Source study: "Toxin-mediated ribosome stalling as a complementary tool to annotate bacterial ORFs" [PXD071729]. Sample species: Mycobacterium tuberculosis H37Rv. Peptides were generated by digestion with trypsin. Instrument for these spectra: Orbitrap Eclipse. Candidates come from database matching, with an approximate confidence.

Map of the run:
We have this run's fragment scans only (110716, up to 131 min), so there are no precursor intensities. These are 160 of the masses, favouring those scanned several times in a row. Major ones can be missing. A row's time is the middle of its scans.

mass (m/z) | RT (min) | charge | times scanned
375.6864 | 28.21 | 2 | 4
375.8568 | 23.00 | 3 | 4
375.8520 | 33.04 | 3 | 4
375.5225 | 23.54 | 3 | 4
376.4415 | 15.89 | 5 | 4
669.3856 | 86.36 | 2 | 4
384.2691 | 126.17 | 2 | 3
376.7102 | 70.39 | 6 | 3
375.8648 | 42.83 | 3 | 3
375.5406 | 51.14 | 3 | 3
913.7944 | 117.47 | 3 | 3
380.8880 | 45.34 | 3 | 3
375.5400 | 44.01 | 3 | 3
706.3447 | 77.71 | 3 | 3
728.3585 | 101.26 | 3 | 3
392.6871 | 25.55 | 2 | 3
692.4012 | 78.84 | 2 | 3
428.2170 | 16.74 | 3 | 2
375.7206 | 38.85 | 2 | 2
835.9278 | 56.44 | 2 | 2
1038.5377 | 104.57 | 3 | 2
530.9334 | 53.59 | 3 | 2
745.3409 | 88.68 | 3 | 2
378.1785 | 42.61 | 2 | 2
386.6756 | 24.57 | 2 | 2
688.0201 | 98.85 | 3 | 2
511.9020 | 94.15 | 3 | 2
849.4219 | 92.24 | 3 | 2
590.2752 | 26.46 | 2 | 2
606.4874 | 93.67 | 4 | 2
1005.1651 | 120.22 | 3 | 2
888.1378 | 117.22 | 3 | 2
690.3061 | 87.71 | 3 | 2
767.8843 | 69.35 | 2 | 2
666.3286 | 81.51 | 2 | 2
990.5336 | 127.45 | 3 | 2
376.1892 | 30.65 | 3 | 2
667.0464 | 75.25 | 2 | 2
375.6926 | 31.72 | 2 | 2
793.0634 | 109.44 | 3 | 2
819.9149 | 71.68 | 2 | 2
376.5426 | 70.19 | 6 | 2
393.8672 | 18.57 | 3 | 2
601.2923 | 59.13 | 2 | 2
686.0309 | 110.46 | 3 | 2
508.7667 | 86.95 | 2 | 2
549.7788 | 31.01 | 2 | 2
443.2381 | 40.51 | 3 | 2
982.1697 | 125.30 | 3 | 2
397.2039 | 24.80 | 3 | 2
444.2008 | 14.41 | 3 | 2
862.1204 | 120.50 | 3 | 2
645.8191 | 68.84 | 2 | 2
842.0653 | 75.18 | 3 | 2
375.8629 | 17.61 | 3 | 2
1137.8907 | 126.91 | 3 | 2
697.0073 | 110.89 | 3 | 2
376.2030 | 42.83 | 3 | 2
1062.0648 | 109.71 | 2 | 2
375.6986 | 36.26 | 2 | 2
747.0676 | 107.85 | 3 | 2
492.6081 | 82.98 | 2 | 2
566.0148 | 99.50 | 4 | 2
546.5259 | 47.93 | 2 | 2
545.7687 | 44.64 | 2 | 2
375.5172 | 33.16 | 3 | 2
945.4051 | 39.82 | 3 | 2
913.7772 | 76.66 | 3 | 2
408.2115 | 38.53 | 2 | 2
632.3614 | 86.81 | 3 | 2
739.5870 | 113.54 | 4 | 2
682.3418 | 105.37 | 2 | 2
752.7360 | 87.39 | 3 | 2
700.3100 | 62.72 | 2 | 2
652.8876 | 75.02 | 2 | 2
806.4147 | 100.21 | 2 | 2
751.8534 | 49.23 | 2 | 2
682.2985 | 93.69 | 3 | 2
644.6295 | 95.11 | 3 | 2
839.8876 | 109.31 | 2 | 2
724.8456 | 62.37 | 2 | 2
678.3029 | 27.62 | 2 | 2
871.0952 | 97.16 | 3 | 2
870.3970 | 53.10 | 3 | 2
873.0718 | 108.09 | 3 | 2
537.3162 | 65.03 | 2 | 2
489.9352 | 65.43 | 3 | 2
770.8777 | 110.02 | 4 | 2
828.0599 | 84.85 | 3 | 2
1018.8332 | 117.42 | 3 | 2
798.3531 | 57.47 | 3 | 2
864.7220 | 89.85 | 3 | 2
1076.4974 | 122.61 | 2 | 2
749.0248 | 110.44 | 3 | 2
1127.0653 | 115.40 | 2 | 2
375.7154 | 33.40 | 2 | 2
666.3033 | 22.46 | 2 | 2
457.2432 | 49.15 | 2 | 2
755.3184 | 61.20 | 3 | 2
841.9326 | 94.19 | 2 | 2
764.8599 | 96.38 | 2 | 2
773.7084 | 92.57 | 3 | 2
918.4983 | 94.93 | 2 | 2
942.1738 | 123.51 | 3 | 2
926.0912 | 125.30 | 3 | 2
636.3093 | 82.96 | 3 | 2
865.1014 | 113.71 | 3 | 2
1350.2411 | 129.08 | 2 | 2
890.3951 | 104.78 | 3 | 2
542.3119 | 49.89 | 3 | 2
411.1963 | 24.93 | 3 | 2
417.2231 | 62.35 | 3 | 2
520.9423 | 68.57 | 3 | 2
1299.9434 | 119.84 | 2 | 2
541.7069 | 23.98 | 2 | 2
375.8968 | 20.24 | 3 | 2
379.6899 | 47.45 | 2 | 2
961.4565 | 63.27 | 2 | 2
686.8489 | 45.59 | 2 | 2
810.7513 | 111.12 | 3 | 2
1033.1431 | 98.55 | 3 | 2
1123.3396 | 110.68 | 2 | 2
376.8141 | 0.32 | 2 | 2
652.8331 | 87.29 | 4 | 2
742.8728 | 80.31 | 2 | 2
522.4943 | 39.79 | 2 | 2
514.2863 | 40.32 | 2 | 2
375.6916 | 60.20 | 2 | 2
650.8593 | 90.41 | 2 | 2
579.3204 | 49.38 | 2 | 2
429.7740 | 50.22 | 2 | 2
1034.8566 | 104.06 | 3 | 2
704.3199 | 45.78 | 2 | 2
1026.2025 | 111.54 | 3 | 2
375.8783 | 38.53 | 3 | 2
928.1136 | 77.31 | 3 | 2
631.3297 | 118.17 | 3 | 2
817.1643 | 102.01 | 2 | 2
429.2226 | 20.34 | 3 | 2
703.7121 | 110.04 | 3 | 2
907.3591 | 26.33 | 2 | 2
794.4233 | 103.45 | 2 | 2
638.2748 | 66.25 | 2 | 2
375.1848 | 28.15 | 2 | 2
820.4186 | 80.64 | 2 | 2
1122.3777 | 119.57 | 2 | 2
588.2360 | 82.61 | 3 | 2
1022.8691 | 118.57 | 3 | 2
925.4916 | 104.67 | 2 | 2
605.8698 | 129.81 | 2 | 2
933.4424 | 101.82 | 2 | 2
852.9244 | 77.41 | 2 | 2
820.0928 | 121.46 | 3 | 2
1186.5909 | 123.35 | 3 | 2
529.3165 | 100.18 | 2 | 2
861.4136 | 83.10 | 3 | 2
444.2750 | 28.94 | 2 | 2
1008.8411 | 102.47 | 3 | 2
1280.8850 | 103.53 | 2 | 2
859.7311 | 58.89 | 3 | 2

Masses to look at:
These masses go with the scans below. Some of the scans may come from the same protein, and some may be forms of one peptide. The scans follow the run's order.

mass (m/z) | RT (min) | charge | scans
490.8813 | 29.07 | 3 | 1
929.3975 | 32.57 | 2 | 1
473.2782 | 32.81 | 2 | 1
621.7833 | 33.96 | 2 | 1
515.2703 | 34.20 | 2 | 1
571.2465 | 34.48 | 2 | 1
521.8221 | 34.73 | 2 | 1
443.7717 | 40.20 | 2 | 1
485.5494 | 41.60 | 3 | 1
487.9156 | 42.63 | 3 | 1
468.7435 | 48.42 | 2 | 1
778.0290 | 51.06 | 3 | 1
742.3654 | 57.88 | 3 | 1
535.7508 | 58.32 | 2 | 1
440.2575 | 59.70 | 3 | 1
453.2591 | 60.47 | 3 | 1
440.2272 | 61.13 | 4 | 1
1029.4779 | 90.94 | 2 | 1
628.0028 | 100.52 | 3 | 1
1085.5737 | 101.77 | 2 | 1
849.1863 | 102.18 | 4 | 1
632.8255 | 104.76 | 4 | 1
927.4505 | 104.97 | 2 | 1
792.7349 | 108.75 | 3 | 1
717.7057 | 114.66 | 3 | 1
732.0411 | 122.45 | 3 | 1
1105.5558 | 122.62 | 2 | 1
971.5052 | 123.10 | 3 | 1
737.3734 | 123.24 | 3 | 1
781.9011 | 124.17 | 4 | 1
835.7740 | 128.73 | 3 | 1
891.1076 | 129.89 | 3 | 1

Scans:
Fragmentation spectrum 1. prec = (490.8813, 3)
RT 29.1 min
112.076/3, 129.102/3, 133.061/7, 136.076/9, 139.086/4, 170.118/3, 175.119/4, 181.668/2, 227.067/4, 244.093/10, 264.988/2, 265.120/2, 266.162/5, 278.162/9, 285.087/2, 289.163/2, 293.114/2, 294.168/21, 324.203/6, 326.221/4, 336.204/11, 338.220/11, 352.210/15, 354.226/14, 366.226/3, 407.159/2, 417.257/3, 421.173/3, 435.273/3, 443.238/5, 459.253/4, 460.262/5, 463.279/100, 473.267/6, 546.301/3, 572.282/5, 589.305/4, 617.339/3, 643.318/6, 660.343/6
Peptide call: DQYEQM[Oxidation]AEK[Carbamyl]NR (90%)
Protein: Keratin, type I cytoskeletal 16 (KRT16, P08779, Homo sapiens) (or a close relative), a common contaminant
Explained peaks:
Imm-Y: 136.076
y1: 175.119
b2-NH3: 227.067
b2: 244.093
y2: 289.163
b3: 407.159
y3-NH3: 443.238
y3: 460.262
y4-NH3: 572.282
y4: 589.305
y5-NH3: 643.318
y5: 660.343

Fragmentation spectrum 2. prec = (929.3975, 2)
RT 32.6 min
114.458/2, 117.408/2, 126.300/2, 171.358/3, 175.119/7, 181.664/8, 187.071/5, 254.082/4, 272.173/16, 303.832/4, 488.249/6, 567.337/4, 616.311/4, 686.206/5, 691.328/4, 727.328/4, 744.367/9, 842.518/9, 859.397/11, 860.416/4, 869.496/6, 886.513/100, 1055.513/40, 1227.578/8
Peptide call: GEQGGSDGDPVDQQSEPR (99%)
Protein: Ribonuclease E (rne, P71905)
Explained peaks:
y1: 175.119
b2: 187.071
y2: 272.173
y4: 488.249
y5: 616.311
y6-NH3: 727.328
y6: 744.367
y7: 859.397
y9: 1055.513
y11: 1227.578

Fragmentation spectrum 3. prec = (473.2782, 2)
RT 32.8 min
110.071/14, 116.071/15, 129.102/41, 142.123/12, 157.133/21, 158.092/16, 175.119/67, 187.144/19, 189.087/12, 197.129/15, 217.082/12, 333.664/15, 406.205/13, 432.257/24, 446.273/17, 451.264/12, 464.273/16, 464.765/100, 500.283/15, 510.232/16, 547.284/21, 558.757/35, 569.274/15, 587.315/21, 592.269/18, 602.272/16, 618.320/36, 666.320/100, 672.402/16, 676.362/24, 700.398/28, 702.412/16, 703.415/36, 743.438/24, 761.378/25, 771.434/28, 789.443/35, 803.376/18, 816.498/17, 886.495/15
Peptide call: RLTESLAR (99%)
Protein: Ribonuclease E (rne, P71905)
Explained peaks:
y1-NH3: 158.092
y1: 175.119
y4: 446.273
prec-H2O++: 464.273
prec-NH3++: 464.765
b4: 500.283
b5: 587.315
a6: 672.402
y6: 676.362
b6: 700.398
a7: 743.438
b7: 771.434
y7: 789.443

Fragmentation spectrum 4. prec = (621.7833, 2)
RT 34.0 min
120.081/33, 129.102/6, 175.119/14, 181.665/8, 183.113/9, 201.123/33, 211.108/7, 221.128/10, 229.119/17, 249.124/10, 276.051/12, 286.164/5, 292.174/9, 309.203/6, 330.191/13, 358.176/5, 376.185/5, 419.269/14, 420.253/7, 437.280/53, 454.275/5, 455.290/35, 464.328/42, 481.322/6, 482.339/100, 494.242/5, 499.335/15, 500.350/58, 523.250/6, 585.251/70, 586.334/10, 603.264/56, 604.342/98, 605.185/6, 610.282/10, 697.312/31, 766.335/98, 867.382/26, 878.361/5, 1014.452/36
Peptide call: EVFTS[Dehydrated]SSSSSSR (90%)
Protein: Keratin, type I cytoskeletal 16 (KRT16, P08779, Homo sapiens) (or a close relative), a common contaminant
Explained peaks:
Imm-F: 120.081
y1: 175.119
a2: 201.123
b2-H2O: 211.108
b2: 229.119
b3-H2O: 358.176
b3: 376.185
y5: 523.250
y6: 610.282
y7: 697.312
y8: 766.335
y9: 867.382
y10: 1014.452

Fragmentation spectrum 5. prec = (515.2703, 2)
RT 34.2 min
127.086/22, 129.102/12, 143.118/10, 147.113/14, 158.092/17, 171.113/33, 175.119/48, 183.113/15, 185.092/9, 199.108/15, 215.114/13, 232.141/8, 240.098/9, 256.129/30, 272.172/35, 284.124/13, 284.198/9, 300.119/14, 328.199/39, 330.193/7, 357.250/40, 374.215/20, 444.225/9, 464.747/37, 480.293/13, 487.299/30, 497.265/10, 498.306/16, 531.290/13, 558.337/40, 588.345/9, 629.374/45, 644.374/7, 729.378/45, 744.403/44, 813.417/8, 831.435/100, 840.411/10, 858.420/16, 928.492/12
Peptide call: TPSDAALAQR (99%)
Protein: Crossover junction endodeoxyribonuclease RuvC (ruvC, P9WGV9)
Explained peaks:
y1-NH3: 158.092
a2: 171.113
y1: 175.119
internal-PS: 185.092
b2: 199.108
internal-PSD: 300.119
y3: 374.215
y9++: 464.747
y4: 487.299
y5: 558.337
y6: 629.374
y7: 744.403
y8-H2O: 813.417
y8: 831.435
y9: 928.492

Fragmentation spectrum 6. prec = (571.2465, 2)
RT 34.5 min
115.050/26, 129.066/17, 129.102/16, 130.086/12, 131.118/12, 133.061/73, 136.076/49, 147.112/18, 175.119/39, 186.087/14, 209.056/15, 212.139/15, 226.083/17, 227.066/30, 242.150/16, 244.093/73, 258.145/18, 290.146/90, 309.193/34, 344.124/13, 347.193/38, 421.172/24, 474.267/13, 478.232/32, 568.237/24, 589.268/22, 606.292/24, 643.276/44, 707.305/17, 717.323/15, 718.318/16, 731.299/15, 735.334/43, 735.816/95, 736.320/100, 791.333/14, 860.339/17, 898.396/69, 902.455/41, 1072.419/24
Peptide call: DQYEQMAEK (99%)
Protein: Keratin, type I cytoskeletal 16 (KRT16, P08779, Homo sapiens) (or a close relative), a common contaminant
Explained peaks:
y1-H2O: 129.102
y1-NH3: 130.086
Imm-Y: 136.076
y1: 147.112
b2-H2O: 226.083
b2-NH3: 227.066
b2: 244.093
y2-H2O: 258.145
y3: 347.193
internal-QYE: 421.172
y4: 478.232
y5-NH3: 589.268
y5: 606.292
y6-H2O: 717.323
y6: 735.334
y7: 898.396
Looks chimeric with: GGQGQGRPDEYYDDR/3 at m/z 571.58, with b2 115.050, y1 175.119, y2 290.146, y4 568.237, y5 731.299, y6 860.339, y8 1072.419

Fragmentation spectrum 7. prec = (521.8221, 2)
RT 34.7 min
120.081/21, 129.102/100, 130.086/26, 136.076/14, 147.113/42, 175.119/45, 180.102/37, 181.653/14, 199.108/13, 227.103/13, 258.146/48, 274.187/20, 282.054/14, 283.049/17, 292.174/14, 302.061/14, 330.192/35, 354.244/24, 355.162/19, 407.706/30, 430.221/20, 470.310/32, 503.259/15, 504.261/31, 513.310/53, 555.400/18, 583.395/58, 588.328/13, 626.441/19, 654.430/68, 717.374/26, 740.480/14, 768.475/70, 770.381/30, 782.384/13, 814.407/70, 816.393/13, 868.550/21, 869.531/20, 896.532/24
Peptide call: RVLTIANQK (99%)
Protein: Soj family protein (MT4037, Q7D4L7)
Explained peaks:
y1-H2O: 129.102
y1-NH3: 130.086
y1: 147.113
y2-NH3: 258.146
b4: 470.310
prec-NH3++: 513.310
a5: 555.400
b5: 583.395
b6: 654.430
a7: 740.480
b7: 768.475
b8: 896.532

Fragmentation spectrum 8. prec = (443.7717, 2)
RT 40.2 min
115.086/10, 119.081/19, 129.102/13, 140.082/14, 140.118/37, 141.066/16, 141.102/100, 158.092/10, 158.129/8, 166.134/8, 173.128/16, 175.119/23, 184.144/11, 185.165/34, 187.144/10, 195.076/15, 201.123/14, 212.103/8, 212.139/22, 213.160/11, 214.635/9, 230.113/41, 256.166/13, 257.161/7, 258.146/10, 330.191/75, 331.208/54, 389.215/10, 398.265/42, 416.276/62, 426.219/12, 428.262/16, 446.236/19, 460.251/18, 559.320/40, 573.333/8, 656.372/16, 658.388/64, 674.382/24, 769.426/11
Peptide call: VLTIANQK (90%)
Protein: Soj family protein (MT4037, Q7D4L7)
Explained peaks:
y1-H2O: 129.102
a2: 185.165
b2: 213.160
y2-H2O: 257.161
y2-NH3: 258.146
y3: 389.215
y4: 460.251
y5: 573.333
y6-H2O: 656.372
y6: 674.382

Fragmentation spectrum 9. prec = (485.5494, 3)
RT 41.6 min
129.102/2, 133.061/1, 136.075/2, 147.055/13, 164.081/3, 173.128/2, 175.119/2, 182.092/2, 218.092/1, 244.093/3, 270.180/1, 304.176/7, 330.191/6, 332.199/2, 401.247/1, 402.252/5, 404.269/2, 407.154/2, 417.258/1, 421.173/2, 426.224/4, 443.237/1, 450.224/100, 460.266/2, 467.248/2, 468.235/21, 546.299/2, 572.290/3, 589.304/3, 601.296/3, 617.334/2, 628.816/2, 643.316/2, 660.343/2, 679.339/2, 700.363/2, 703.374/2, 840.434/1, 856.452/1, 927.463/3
Peptide call: DQYEQMAEK[Carbamyl]NR (40%)
Protein: Keratin, type I cytoskeletal 16 (KRT16, P08779, Homo sapiens) (or a close relative), a common contaminant, if the peptide is right
Explained peaks:
Imm-Y: 136.075
y1: 175.119
b2: 244.093
b3: 407.154
y3-NH3: 443.237
y3: 460.266
y4: 589.304
y5-NH3: 643.316
y5: 660.343

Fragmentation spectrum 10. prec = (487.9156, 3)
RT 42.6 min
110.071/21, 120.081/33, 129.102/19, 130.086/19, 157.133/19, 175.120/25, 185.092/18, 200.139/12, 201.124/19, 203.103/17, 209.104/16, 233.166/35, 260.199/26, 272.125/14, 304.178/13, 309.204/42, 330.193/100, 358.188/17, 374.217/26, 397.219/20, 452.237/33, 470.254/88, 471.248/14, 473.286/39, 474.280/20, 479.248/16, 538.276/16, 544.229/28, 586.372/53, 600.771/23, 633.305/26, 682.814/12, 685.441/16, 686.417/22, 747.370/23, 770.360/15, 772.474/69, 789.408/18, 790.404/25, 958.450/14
Peptide call: VPVHAPGEHPM[Oxidation]FK (90%)
Protein: Ribonuclease E (rne, P71905)
Explained peaks:
Imm-H: 110.071
Imm-F: 120.081
y1-H2O: 129.102
y1-NH3: 130.086
y4: 538.276
y11++: 633.305
y8: 958.450

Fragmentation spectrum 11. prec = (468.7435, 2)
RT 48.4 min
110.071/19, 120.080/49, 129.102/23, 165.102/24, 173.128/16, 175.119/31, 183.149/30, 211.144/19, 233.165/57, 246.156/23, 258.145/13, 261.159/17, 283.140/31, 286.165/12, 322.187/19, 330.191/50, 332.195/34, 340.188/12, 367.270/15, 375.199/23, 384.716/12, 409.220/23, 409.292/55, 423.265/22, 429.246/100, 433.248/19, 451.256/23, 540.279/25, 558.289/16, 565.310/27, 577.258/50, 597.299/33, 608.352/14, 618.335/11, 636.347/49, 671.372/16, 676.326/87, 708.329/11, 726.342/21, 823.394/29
Peptide call: LFVSDEAR (99%)
Protein: Probable enoyl-CoA hydratase EchA7 (Enoyl hydrase) (Unsaturated acyl-CoA hydratase) (Crotonase) (echA7, P71540)
Explained peaks:
Imm-F: 120.080
y1: 175.119
a2: 233.165
y2: 246.156
b2: 261.159
y3: 375.199
b4-H2O: 429.246
y5: 577.258
y6: 676.326
y7: 823.394
Looks chimeric with: ALHSVGAPLEPGQK/3 at m/z 468.59, with b3 322.187, y3 332.195, b4 409.220, y5 558.289, b6 565.310, b7 636.347, y6 671.372

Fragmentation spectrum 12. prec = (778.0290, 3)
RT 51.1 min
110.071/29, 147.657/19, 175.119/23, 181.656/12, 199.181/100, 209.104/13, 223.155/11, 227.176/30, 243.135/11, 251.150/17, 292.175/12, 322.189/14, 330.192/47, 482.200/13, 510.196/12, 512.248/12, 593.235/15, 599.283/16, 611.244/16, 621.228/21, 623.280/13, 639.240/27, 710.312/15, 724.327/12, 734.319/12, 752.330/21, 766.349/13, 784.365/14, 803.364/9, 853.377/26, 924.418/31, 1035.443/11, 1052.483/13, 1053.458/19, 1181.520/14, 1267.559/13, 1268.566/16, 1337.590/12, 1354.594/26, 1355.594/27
Peptide call: LLEGEDAHLSSQQAS[Dehydrated]GQSYSSR (80%) or LLEGEDAHLSSQQASGQS[Dehydrated]YSSR (5%)
Same sequence; the site is what is uncertain.
Protein: Keratin, type I cytoskeletal 16 (KRT16, P08779, Homo sapiens) (or a close relative), a common contaminant
Explained peaks under the best match:
Imm-H: 110.071
y1: 175.119
a2: 199.181
internal-AH: 209.104
internal-HL-CO: 223.155
b2: 227.176
internal-LE: 243.135
internal-HL: 251.150
internal-AHL: 322.189
y4: 512.248
y5: 599.283
y6-NH3: 710.312
y7-H2O: 766.349
y7: 784.365
b16++: 803.364
y8: 853.377
y9: 924.418
y10-NH3: 1035.443
y10: 1052.483
y20++: 1053.458
y12: 1267.559
y12 M+1: 1268.566
y13-NH3: 1337.590
y13: 1354.594
y13 M+1: 1355.594

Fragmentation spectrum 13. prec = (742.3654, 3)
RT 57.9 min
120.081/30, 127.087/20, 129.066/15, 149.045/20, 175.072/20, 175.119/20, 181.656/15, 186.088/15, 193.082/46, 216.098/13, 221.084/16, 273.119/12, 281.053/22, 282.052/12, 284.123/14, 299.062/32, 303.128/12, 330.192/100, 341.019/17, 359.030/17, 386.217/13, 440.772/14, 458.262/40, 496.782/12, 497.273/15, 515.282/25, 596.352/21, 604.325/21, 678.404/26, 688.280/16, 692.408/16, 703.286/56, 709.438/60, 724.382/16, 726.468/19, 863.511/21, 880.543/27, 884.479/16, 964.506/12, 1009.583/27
Peptide call: QTRPILK[Carbamyl]EQSSSSFSQGQSS (40%)
Protein: Keratin, type I cytoskeletal 16 (KRT16, P08779, Homo sapiens) (or a close relative), a common contaminant, if the peptide is right
Explained peaks:
Imm-F: 120.081
y2-H2O: 175.072
y2: 193.082
internal-SQG: 273.119
y3-H2O: 303.128
b3: 386.217
b7++: 440.772
b8-NH3++: 496.782
b5: 596.352
b10-NH3++: 604.325
b6-NH3: 692.408
b6: 709.438
b7-NH3: 863.511
b7: 880.543
b8: 1009.583

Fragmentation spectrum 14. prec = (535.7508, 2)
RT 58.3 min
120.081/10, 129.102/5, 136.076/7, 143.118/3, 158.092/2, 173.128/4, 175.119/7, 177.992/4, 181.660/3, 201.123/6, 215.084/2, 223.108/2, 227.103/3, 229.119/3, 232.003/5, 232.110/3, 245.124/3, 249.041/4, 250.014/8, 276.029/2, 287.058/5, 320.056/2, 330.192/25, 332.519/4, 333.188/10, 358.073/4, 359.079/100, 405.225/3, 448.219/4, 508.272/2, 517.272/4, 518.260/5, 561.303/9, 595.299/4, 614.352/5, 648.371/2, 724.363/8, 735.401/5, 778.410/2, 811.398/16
Peptide call: GAMSYLDASR (99%)
Protein: Soj family protein (MT4037, Q7D4L7)
Explained peaks:
Imm-Y: 136.076
y1-NH3: 158.092
y1: 175.119
a3: 232.110
y2-NH3: 245.124
y3: 333.188
y4: 448.219
y5: 561.303
y6: 724.363
y7: 811.398

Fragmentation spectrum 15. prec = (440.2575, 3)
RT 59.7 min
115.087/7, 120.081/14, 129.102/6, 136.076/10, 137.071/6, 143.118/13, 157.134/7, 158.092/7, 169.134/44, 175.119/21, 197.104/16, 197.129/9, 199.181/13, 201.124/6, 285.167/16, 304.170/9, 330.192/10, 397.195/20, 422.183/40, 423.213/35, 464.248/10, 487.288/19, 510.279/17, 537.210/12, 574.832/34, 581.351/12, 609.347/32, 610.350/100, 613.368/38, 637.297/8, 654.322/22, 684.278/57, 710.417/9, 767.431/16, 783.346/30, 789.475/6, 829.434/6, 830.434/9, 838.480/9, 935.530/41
Peptide call: VAGRPAGPPIRLD (99%)
Protein: Ribonuclease E (rne, P71905)
Explained peaks:
a2: 143.118
internal-AGR: 285.167
y11++: 574.832
a7: 581.351
b7: 609.347
y12++: 610.350
y5: 613.368
y6: 710.417
y8: 838.480
y9: 935.530

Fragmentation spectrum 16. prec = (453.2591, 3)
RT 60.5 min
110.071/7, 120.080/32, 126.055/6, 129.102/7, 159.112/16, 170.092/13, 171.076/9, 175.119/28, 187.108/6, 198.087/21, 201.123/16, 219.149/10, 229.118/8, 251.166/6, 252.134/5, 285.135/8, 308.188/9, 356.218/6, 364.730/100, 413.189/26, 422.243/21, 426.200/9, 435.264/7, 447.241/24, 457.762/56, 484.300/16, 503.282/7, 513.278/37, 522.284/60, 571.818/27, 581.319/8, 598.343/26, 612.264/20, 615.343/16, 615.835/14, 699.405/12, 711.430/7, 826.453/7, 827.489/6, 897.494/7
Peptide call: FVFHKPVLAGDK (90%)
Protein: UPF0336 protein Rv0637 (Rv0637, P9WFJ9)
Explained peaks:
Imm-H: 110.071
Imm-F: 120.080
y1-H2O: 129.102
a2: 219.149
y5: 503.282
y7: 699.405
y8: 827.489

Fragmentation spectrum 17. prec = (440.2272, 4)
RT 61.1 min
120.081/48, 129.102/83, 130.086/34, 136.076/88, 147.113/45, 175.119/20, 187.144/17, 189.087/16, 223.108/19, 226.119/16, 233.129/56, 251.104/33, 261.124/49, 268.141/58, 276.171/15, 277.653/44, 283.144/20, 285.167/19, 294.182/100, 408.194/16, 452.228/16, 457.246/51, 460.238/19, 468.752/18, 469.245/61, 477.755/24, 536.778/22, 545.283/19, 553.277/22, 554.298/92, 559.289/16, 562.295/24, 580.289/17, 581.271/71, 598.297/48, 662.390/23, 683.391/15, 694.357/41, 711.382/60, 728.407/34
Peptide call: QRPSEIKDYSPYFK (99%)
Protein: Keratin, type I cytoskeletal 16 (KRT16, P08779, Homo sapiens) (or a close relative), a common contaminant
Explained peaks:
Imm-F: 120.081
y1-H2O: 129.102
y1-NH3: 130.086
Imm-Y: 136.076
y1: 147.113
internal-YS-CO: 223.108
internal-PY-CO: 233.129
internal-YS: 251.104
internal-PY: 261.124
b2-NH3: 268.141
y2-H2O: 276.171
y4++: 277.653
b2: 285.167
y2: 294.182
internal-PYF: 408.194
b4-NH3: 452.228
y3: 457.246
b8-H2O++: 468.752
b8++: 477.755
y4: 554.298
b9++: 559.289
b5-H2O: 580.289
b5-NH3: 581.271
b5: 598.297
b6-NH3: 694.357
b6: 711.382

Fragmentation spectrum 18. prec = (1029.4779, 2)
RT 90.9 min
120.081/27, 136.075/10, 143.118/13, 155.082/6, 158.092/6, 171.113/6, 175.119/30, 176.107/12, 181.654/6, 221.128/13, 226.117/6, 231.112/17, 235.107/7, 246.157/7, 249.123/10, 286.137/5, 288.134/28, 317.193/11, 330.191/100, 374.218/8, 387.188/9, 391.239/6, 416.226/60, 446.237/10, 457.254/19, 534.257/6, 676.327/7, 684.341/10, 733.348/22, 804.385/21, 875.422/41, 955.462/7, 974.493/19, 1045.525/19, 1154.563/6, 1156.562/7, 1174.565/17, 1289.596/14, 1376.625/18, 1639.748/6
Peptide call: FTGIDFSDEAVAAGTEEAAR selected as M+1 (90%)
Protein: S-adenosylmethionine-dependent methyltransferase Rv2258c (Rv2258c, O53532)
Explained peaks:
Imm-F: 120.081
internal-GI-CO: 143.118
y1-NH3: 158.092
internal-GI: 171.113
y1: 175.119
a2: 221.128
b2-H2O: 231.112
internal-FS: 235.107
y2: 246.157
b2: 249.123
internal-GID: 286.137
b3-H2O: 288.134
y3: 317.193
internal-TGID: 387.188
y4: 446.237
b5: 534.257
y6: 676.327
y7: 733.348
y8: 804.385
y9: 875.422
y10: 974.493
y11: 1045.525
y12-H2O: 1156.562
y12: 1174.565
y13: 1289.596
y14: 1376.625

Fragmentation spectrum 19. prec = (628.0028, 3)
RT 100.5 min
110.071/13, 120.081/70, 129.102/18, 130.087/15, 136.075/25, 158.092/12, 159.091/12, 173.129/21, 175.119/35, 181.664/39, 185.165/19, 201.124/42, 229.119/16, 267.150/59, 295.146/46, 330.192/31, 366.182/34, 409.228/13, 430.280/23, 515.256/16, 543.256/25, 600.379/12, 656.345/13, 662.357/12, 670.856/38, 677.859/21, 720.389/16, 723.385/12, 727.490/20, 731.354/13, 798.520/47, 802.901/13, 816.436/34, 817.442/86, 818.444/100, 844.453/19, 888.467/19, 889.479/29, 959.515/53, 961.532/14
Peptide call: no peptide assigned

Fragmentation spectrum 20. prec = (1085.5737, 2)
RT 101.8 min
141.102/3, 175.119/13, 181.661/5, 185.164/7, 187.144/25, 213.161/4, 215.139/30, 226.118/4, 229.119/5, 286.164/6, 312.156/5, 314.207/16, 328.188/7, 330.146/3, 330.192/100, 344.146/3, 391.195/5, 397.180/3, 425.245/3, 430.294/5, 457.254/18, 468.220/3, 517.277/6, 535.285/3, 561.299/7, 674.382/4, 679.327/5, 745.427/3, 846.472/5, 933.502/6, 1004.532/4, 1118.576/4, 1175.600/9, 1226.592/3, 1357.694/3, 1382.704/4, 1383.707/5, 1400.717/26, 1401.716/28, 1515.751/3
Peptide call: TLVIDLDPQGNASTALGITDR (99%)
Protein: Soj family protein (MT4037, Q7D4L7)
Explained peaks:
y1: 175.119
internal-LV-CO: 185.164
a2: 187.144
internal-LV: 213.161
b2: 215.139
internal-PQ: 226.118
internal-ID: 229.119
b3: 314.207
internal-VID: 328.188
internal-DLD: 344.146
y3: 391.195
internal-PQGN: 397.180
internal-PQGNA: 468.220
y5: 561.299
y6: 674.382
y7: 745.427
y8: 846.472
y9: 933.502
y10: 1004.532
y11: 1118.576
y12: 1175.600
y14-H2O: 1382.704
y14-NH3: 1383.707
y14: 1400.717
y14 M+1: 1401.716
y15: 1515.751

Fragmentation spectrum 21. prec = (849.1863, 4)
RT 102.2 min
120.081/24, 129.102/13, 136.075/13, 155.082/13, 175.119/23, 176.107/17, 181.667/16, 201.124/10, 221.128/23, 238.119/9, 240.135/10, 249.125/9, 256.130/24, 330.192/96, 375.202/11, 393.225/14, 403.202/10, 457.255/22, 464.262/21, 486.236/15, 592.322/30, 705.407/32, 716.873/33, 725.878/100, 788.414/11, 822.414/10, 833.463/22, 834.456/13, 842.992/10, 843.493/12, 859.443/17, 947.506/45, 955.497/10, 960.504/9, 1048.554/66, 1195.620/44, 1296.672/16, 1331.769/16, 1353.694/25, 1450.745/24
Peptide call: KAAEHGDLPLSFSVTNIQPAAAGSATADVSVSGPK (60%)
Protein: Low molecular weight antigen MTB12 (mtb12, P9WIN7), if the peptide is right
Explained peaks:
Imm-F: 120.081
y1-H2O: 129.102
b8-NH3++: 403.202
y8: 788.414
b8: 822.414
y9: 859.443
y10: 960.504
b13: 1353.694

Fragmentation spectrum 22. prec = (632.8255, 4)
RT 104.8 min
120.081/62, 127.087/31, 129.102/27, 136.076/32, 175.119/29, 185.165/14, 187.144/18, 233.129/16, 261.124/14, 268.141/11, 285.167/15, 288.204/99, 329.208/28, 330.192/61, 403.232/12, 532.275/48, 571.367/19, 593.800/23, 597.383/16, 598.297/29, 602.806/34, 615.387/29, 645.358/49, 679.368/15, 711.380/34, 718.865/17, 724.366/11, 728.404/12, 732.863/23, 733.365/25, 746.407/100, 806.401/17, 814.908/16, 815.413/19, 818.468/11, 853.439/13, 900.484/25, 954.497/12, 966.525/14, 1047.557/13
Peptide call: no reliable match

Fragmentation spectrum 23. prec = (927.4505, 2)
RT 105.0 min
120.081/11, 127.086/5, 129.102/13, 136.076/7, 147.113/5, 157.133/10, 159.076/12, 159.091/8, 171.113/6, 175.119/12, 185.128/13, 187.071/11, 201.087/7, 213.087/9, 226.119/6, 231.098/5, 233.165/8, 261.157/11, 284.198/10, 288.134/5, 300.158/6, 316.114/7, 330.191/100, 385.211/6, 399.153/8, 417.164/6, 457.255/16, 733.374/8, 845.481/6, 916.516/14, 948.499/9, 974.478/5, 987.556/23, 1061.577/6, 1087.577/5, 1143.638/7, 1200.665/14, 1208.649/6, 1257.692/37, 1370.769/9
Peptide call: unassigned

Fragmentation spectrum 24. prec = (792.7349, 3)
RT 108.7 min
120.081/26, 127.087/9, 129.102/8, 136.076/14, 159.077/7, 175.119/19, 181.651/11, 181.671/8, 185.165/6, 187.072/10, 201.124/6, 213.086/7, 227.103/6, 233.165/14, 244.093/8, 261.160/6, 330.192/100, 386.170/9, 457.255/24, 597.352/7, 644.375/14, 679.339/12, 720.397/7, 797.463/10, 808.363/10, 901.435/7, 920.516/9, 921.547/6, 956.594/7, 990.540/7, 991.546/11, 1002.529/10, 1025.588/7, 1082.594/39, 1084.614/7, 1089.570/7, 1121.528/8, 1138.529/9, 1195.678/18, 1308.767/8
Peptide call: QSGTPSSYEMLIGEVSLHTALR (90%)
Protein: Soj family protein (MT4037, Q7D4L7)
Explained peaks:
Imm-Y: 136.076
y1: 175.119
y5: 597.352
y13++: 720.397
y7: 797.463
y9: 1025.588
y10: 1082.594
y11: 1195.678
y12: 1308.767
Looks chimeric with: DAGAAVVATATAGDDVAQFGAILDR/3 at m/z 792.40, with b2 187.072, b3 244.093, b5 386.170, y6 644.375, y9 990.540

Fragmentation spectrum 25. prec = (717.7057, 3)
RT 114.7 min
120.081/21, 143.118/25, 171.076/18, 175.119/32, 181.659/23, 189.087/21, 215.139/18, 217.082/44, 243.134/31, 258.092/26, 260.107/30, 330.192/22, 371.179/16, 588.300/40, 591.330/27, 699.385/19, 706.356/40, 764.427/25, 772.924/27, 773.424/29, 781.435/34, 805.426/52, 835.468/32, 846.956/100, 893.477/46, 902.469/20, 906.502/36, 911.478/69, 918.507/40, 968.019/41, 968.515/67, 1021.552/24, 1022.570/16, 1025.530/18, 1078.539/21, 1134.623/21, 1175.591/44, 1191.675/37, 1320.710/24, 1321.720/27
Peptide call: TDLEMQIEGLKEELAYLR (99%)
Protein: Keratin, type I cytoskeletal 16 (KRT16, P08779, Homo sapiens) (or a close relative), a common contaminant
Explained peaks:
y1: 175.119
a2: 189.087
internal-LE-CO: 215.139
b2: 217.082
internal-LE: 243.134
internal-MQ: 260.107
y6: 764.427
y13-NH3++: 772.924
y13-NH3++ M+1: 773.424
y13++: 781.435
y14++: 846.956
y7: 893.477
y15-H2O++: 902.469
y15++: 911.478
y16++: 968.019
y16++ M+1: 968.515
y17++: 1025.530
y10: 1191.675
y11: 1320.710
y11 M+1: 1321.720
Looks chimeric with: VVMQDFTGVPC[Carbamidomethyl]IVDLATMR/3 at m/z 718.03, with y5 591.330, y6 706.356, y7 805.426, y8 918.507, y9 1078.539, y10 1175.591

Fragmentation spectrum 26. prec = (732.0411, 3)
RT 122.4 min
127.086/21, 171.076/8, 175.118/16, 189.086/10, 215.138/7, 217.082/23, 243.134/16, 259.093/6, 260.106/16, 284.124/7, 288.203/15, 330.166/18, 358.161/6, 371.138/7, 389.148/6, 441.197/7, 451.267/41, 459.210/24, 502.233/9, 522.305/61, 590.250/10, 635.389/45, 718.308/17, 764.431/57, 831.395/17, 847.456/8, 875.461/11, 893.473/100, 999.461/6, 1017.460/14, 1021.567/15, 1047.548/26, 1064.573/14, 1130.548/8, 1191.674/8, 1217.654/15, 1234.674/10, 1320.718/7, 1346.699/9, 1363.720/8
Relative to scan 25, the neutral mass is about 43.01 Da heavier. The peaks in common include scan 25's b2, y1, y6 and y7. Shifted by that mass: that scan's y10 to 1234.674, y11 to 1363.720.
Peptide call: TDLEMQIEGLK[Carbamyl]EELAYLR (90%)
Protein: Keratin, type I cytoskeletal 16 (KRT16, P08779, Homo sapiens) (or a close relative), a common contaminant
Explained peaks:
y1: 175.118
a2: 189.086
internal-LE-CO: 215.138
b2: 217.082
internal-LE: 243.134
internal-EE: 259.093
internal-MQ: 260.106
y2: 288.203
b3: 330.166
internal-DLE: 358.161
internal-EMQ-H2O: 371.138
internal-EMQ: 389.148
b4-H2O: 441.197
y3: 451.267
b4: 459.210
internal-LEMQ: 502.233
y4: 522.305
b5: 590.250
y5: 635.389
b6: 718.308
y6: 764.431
b7: 831.395
y7-H2O: 875.461
y7: 893.473
b9: 1017.460
y8-NH3: 1047.548
y8: 1064.573
b10: 1130.548
y10-NH3: 1217.654
y10: 1234.674
y11-NH3: 1346.699
y11: 1363.720

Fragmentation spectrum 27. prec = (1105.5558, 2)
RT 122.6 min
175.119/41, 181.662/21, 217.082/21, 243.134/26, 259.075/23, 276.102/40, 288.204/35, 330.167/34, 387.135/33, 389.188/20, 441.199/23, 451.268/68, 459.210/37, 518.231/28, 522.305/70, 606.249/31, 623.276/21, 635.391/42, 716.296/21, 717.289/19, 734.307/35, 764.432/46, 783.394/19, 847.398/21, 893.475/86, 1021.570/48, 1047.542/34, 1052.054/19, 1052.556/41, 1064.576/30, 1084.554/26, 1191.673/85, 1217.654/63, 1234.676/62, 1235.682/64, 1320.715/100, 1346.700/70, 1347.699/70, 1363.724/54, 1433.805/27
Relative to scan 26, this peptide measures about 16.00 Da heavier. Recurring here: that scan's y3, y4, y5, y6, y7, y8, y10 and y11. Shifted by that mass: that scan's b5 to 606.249, b6 to 734.307.
Peptide call: TDLEM[Oxidation]QIEGLK[Carbamyl]EELAYLR (90%)
Protein: Keratin, type I cytoskeletal 16 (KRT16, P08779, Homo sapiens) (or a close relative), a common contaminant
Explained peaks:
y1: 175.119
b2: 217.082
internal-LE: 243.134
internal-M[Oxidation]Q: 276.102
y2: 288.204
b3: 330.167
internal-M[Oxidation]QI: 389.188
b4-H2O: 441.199
y3: 451.268
b4: 459.210
internal-LEM[Oxidation]Q: 518.231
y4: 522.305
b5: 606.249
y5: 635.391
b6-H2O: 716.296
b6: 734.307
y6: 764.432
b7-CH4SO: 783.394
y7: 893.475
y8-NH3: 1047.542
y8: 1064.576
y10-NH3: 1217.654
y10: 1234.676
y10 M+1: 1235.682
y11-NH3: 1346.700
y11-NH3 M+1: 1347.699
y11: 1363.724

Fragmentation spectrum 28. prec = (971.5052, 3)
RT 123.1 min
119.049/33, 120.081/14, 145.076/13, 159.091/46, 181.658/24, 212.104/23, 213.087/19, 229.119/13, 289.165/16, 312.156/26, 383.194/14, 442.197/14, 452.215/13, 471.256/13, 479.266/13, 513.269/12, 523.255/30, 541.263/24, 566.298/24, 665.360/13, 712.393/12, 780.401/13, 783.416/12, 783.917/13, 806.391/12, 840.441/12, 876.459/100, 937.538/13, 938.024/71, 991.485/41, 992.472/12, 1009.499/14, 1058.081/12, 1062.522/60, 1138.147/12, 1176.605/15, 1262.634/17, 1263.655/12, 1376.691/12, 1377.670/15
Peptide call: ASAPDVPTAAQLTSLLNSLADPNVSFANK (90%)
Protein: Low molecular weight antigen MTB12 (mtb12, P9WIN7)
Explained peaks:
Imm-F: 120.081
b3-H2O: 212.104
internal-PD: 213.087
internal-PDV: 312.156
internal-APDV: 383.194
b5: 442.197
y4: 479.266
a6: 513.269
b6-H2O: 523.255
b6: 541.263
y5: 566.298
y6: 665.360
y8: 876.459
y9: 991.485
b11-NH3: 992.472
b11: 1009.499
y10: 1062.522
y12: 1262.634
y13: 1376.691

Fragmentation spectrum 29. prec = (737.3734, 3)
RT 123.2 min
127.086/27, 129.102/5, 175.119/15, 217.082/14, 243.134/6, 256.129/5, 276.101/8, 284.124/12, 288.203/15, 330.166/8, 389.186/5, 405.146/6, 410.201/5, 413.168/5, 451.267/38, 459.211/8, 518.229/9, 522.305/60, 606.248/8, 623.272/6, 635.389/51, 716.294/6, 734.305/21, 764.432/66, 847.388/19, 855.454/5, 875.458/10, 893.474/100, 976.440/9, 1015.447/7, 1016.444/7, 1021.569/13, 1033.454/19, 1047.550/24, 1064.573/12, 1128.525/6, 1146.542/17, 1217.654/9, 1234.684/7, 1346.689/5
Same neutral mass as scan 27, at another charge. Recurring here: that scan's y2, y3, y4, y5, y6, y7, y8 and y10.
Peptide call: TDLEM[Oxidation]QIEGLK[Carbamyl]EELAYLR (90%)
Protein: Keratin, type I cytoskeletal 16 (KRT16, P08779, Homo sapiens) (or a close relative), a common contaminant
Explained peaks:
y1: 175.119
b2: 217.082
internal-LE: 243.134
internal-M[Oxidation]Q: 276.101
y2: 288.203
b3: 330.166
internal-M[Oxidation]QI: 389.186
internal-EM[Oxidation]Q: 405.146
y3: 451.267
b4: 459.211
internal-LEM[Oxidation]Q: 518.229
y4: 522.305
b5: 606.248
y5: 635.389
b6-H2O: 716.294
b6: 734.305
y6: 764.432
b7: 847.388
y7-H2O: 875.458
y7: 893.474
b8: 976.440
b9-H2O: 1015.447
b9-H2O M+1: 1016.444
b9: 1033.454
y8-NH3: 1047.550
y8: 1064.573
b10-H2O: 1128.525
b10: 1146.542
y10-NH3: 1217.654
y10: 1234.684
y11-NH3: 1346.689

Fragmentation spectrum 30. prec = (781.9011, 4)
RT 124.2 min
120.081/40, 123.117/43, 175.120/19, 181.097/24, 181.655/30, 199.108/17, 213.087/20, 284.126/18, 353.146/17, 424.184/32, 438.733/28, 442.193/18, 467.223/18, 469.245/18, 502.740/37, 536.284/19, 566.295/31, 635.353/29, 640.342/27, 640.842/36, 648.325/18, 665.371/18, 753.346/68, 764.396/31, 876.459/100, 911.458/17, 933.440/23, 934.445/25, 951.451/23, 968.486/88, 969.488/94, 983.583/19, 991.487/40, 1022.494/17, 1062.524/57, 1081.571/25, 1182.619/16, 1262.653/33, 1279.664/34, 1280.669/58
Against scan 28, the neutral mass is about 212.08 Da heavier. Shared peaks include that scan's y5, y6, y8, y9, y10 and y12. Shifted by that mass: that scan's b6 to 753.346 (b8 here).
Peptide call: DPASAPDVPTAAQLTSLLNSLADPNVSFANK (90%)
Protein: Low molecular weight antigen MTB12 (mtb12, P9WIN7)
Explained peaks:
Imm-F: 120.081
internal-PT-H2O: 181.097
internal-PT: 199.108
b2: 213.087
b3: 284.126
b4-H2O: 353.146
b5-H2O: 424.184
y8++: 438.733
b5: 442.193
internal-PTAAQ: 469.245
y5: 566.295
y6: 665.371
b8: 753.346
y8: 876.459
b10-H2O: 933.440
b10-H2O M+1: 934.445
b10: 951.451
y9: 991.487
b11: 1022.494
y10: 1062.524
y12: 1262.653
Looks chimeric with: VSIGGSDSTFLPTLGEFVDFVR/3 at m/z 781.74, with y1 175.120, y4 536.284, y5 635.353, y8 968.486, y9 1081.571, y10 1182.619

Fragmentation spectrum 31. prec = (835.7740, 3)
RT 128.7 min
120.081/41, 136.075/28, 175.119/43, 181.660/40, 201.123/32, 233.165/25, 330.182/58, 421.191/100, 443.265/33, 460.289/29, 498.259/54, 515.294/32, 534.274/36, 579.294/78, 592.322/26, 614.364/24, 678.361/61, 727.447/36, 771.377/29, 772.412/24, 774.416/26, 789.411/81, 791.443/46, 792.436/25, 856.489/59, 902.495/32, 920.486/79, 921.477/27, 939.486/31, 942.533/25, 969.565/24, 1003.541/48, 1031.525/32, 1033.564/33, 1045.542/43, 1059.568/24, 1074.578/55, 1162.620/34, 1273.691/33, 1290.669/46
Peptide call: LFC[Carbamidomethyl]IPATIDLAGAEIELVSM[Oxidation]VAR (99%)
Protein: Soj family protein (MT4037, Q7D4L7)
Explained peaks:
Imm-F: 120.081
y1: 175.119
a2: 233.165
b3: 421.191
internal-PATID: 498.259
y5-CH4SO: 515.294
b4: 534.274
y5: 579.294
y6-CH4SO: 614.364
y6: 678.361
y7-CH4SO: 727.447
y7-NH3: 774.416
y7: 791.443
y8-CH4SO: 856.489
y8: 920.486
b9: 1031.525
y9: 1033.564
y10: 1162.620
y12: 1290.669

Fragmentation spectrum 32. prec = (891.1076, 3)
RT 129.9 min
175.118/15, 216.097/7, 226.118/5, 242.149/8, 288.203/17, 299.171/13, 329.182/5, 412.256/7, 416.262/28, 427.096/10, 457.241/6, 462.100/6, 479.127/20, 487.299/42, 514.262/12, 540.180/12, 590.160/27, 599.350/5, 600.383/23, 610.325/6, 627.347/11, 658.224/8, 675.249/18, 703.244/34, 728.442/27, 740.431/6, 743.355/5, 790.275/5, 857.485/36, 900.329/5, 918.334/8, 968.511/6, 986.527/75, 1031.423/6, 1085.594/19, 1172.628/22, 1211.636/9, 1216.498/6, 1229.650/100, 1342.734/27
Peptide call: YC[Trioxidation]M[Oxidation]QLSQIQGLIGSVEEQLAQLR (90%)
Protein: Keratin, type I cytoskeletal 16 (KRT16, P08779, Homo sapiens) (or a close relative), a common contaminant
Explained peaks:
y1: 175.118
internal-SQ: 216.097
internal-QL: 242.149
y2: 288.203
internal-IQG: 299.171
internal-QLS: 329.182
internal-IQGL: 412.256
y3: 416.262
internal-C[Trioxidation]M[Oxidation]Q: 427.096
internal-QLSQ: 457.241
b3: 462.100
y4: 487.299
internal-C[Trioxidation]M[Oxidation]QL: 540.180
b4: 590.160
y5: 600.383
a5: 675.249
b5: 703.244
y6: 728.442
b6: 790.275
y7: 857.485
b7-H2O: 900.329
b7: 918.334
y8-H2O: 968.511
y8: 986.527
b8: 1031.423
y9: 1085.594
y10: 1172.628
y11-H2O: 1211.636
b10: 1216.498
y11: 1229.650
y12: 1342.734

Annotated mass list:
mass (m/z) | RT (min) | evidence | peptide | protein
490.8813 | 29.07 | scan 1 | DQYEQM[Oxidation]AEK[Carbamyl]NR | KRT16 of Homo sapiens (or a close relative), a contaminant
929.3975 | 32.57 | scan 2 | GEQGGSDGDPVDQQSEPR | rne
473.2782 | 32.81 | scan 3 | RLTESLAR | rne
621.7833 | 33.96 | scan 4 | EVFTS[Dehydrated]SSSSSSR | KRT16 of Homo sapiens (or a close relative), a contaminant
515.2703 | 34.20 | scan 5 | TPSDAALAQR | ruvC
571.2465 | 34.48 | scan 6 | DQYEQMAEK | KRT16 of Homo sapiens (or a close relative), a contaminant
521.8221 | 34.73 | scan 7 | RVLTIANQK | Soj family protein (Q7D4L7)
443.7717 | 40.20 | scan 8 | VLTIANQK | Soj family protein (Q7D4L7)
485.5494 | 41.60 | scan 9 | DQYEQMAEK[Carbamyl]NR (only a guess) | KRT16 of Homo sapiens (or a close relative), a contaminant, if the peptide is right
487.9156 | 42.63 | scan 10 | VPVHAPGEHPM[Oxidation]FK | rne
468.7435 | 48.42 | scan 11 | LFVSDEAR | echA7
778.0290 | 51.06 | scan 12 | LLEGEDAHLSSQQAS[Dehydrated]GQSYSSR (site uncertain) | KRT16 of Homo sapiens (or a close relative), a contaminant
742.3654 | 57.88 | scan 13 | QTRPILK[Carbamyl]EQSSSSFSQGQSS (only a guess) | KRT16 of Homo sapiens (or a close relative), a contaminant, if the peptide is right
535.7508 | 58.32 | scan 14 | GAMSYLDASR | Soj family protein (Q7D4L7)
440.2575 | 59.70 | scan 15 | VAGRPAGPPIRLD | rne
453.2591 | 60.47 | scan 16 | FVFHKPVLAGDK | Rv0637
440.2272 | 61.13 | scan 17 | QRPSEIKDYSPYFK | KRT16 of Homo sapiens (or a close relative), a contaminant
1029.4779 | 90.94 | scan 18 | FTGIDFSDEAVAAGTEEAAR selected as M+1 | Rv2258c
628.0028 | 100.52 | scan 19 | unassigned | -
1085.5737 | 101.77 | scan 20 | TLVIDLDPQGNASTALGITDR | Soj family protein (Q7D4L7)
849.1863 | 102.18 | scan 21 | KAAEHGDLPLSFSVTNIQPAAAGSATADVSVSGPK (uncertain) | mtb12, if the peptide is right
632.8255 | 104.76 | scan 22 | unassigned | -
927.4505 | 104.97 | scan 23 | unassigned | -
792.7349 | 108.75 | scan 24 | QSGTPSSYEMLIGEVSLHTALR | Soj family protein (Q7D4L7)
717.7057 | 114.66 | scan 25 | TDLEMQIEGLKEELAYLR | KRT16 of Homo sapiens (or a close relative), a contaminant
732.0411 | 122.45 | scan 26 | TDLEMQIEGLK[Carbamyl]EELAYLR | KRT16 of Homo sapiens (or a close relative), a contaminant
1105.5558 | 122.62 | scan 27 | TDLEM[Oxidation]QIEGLK[Carbamyl]EELAYLR | KRT16 of Homo sapiens (or a close relative), a contaminant
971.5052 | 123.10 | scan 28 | ASAPDVPTAAQLTSLLNSLADPNVSFANK | mtb12
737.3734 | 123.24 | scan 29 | TDLEM[Oxidation]QIEGLK[Carbamyl]EELAYLR | KRT16 of Homo sapiens (or a close relative), a contaminant
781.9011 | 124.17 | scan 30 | DPASAPDVPTAAQLTSLLNSLADPNVSFANK | mtb12
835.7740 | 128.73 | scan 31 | LFC[Carbamidomethyl]IPATIDLAGAEIELVSM[Oxidation]VAR | Soj family protein (Q7D4L7)
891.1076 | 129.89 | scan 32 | YC[Trioxidation]M[Oxidation]QLSQIQGLIGSVEEQLAQLR | KRT16 of Homo sapiens (or a close relative), a contaminant

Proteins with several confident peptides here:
- Scans 1, 4, 6, 12, 17, 25, 26, 27, 29 and 32: 7 peptides of Keratin, type I cytoskeletal 16 (KRT16, P08779, Homo sapiens), a common contaminant. These scans cover residues 156-169, 235-252, 291-301, 368-390 and 420-453 of its 473 residues. Scans 9 and 13 may belong here too.
- Scans 2, 3, 10 and 15: 4 peptides of Ribonuclease E (rne, P71905). These scans cover residues 172-189, 707-714, 801-813 and 941-953 of its 953 residues.
- Scans 7, 8, 14, 20, 24 and 31: 6 peptides of Soj family protein (MT4037, Q7D4L7). These scans cover residues 119-127, 150-192, 200-222 and 357-366 of its 381 residues.
- Scans 28 and 30: 2 peptides of Low molecular weight antigen MTB12 (mtb12, P9WIN7). These scans cover residues 49-79 of its 168 residues. Scan 21 may belong here too.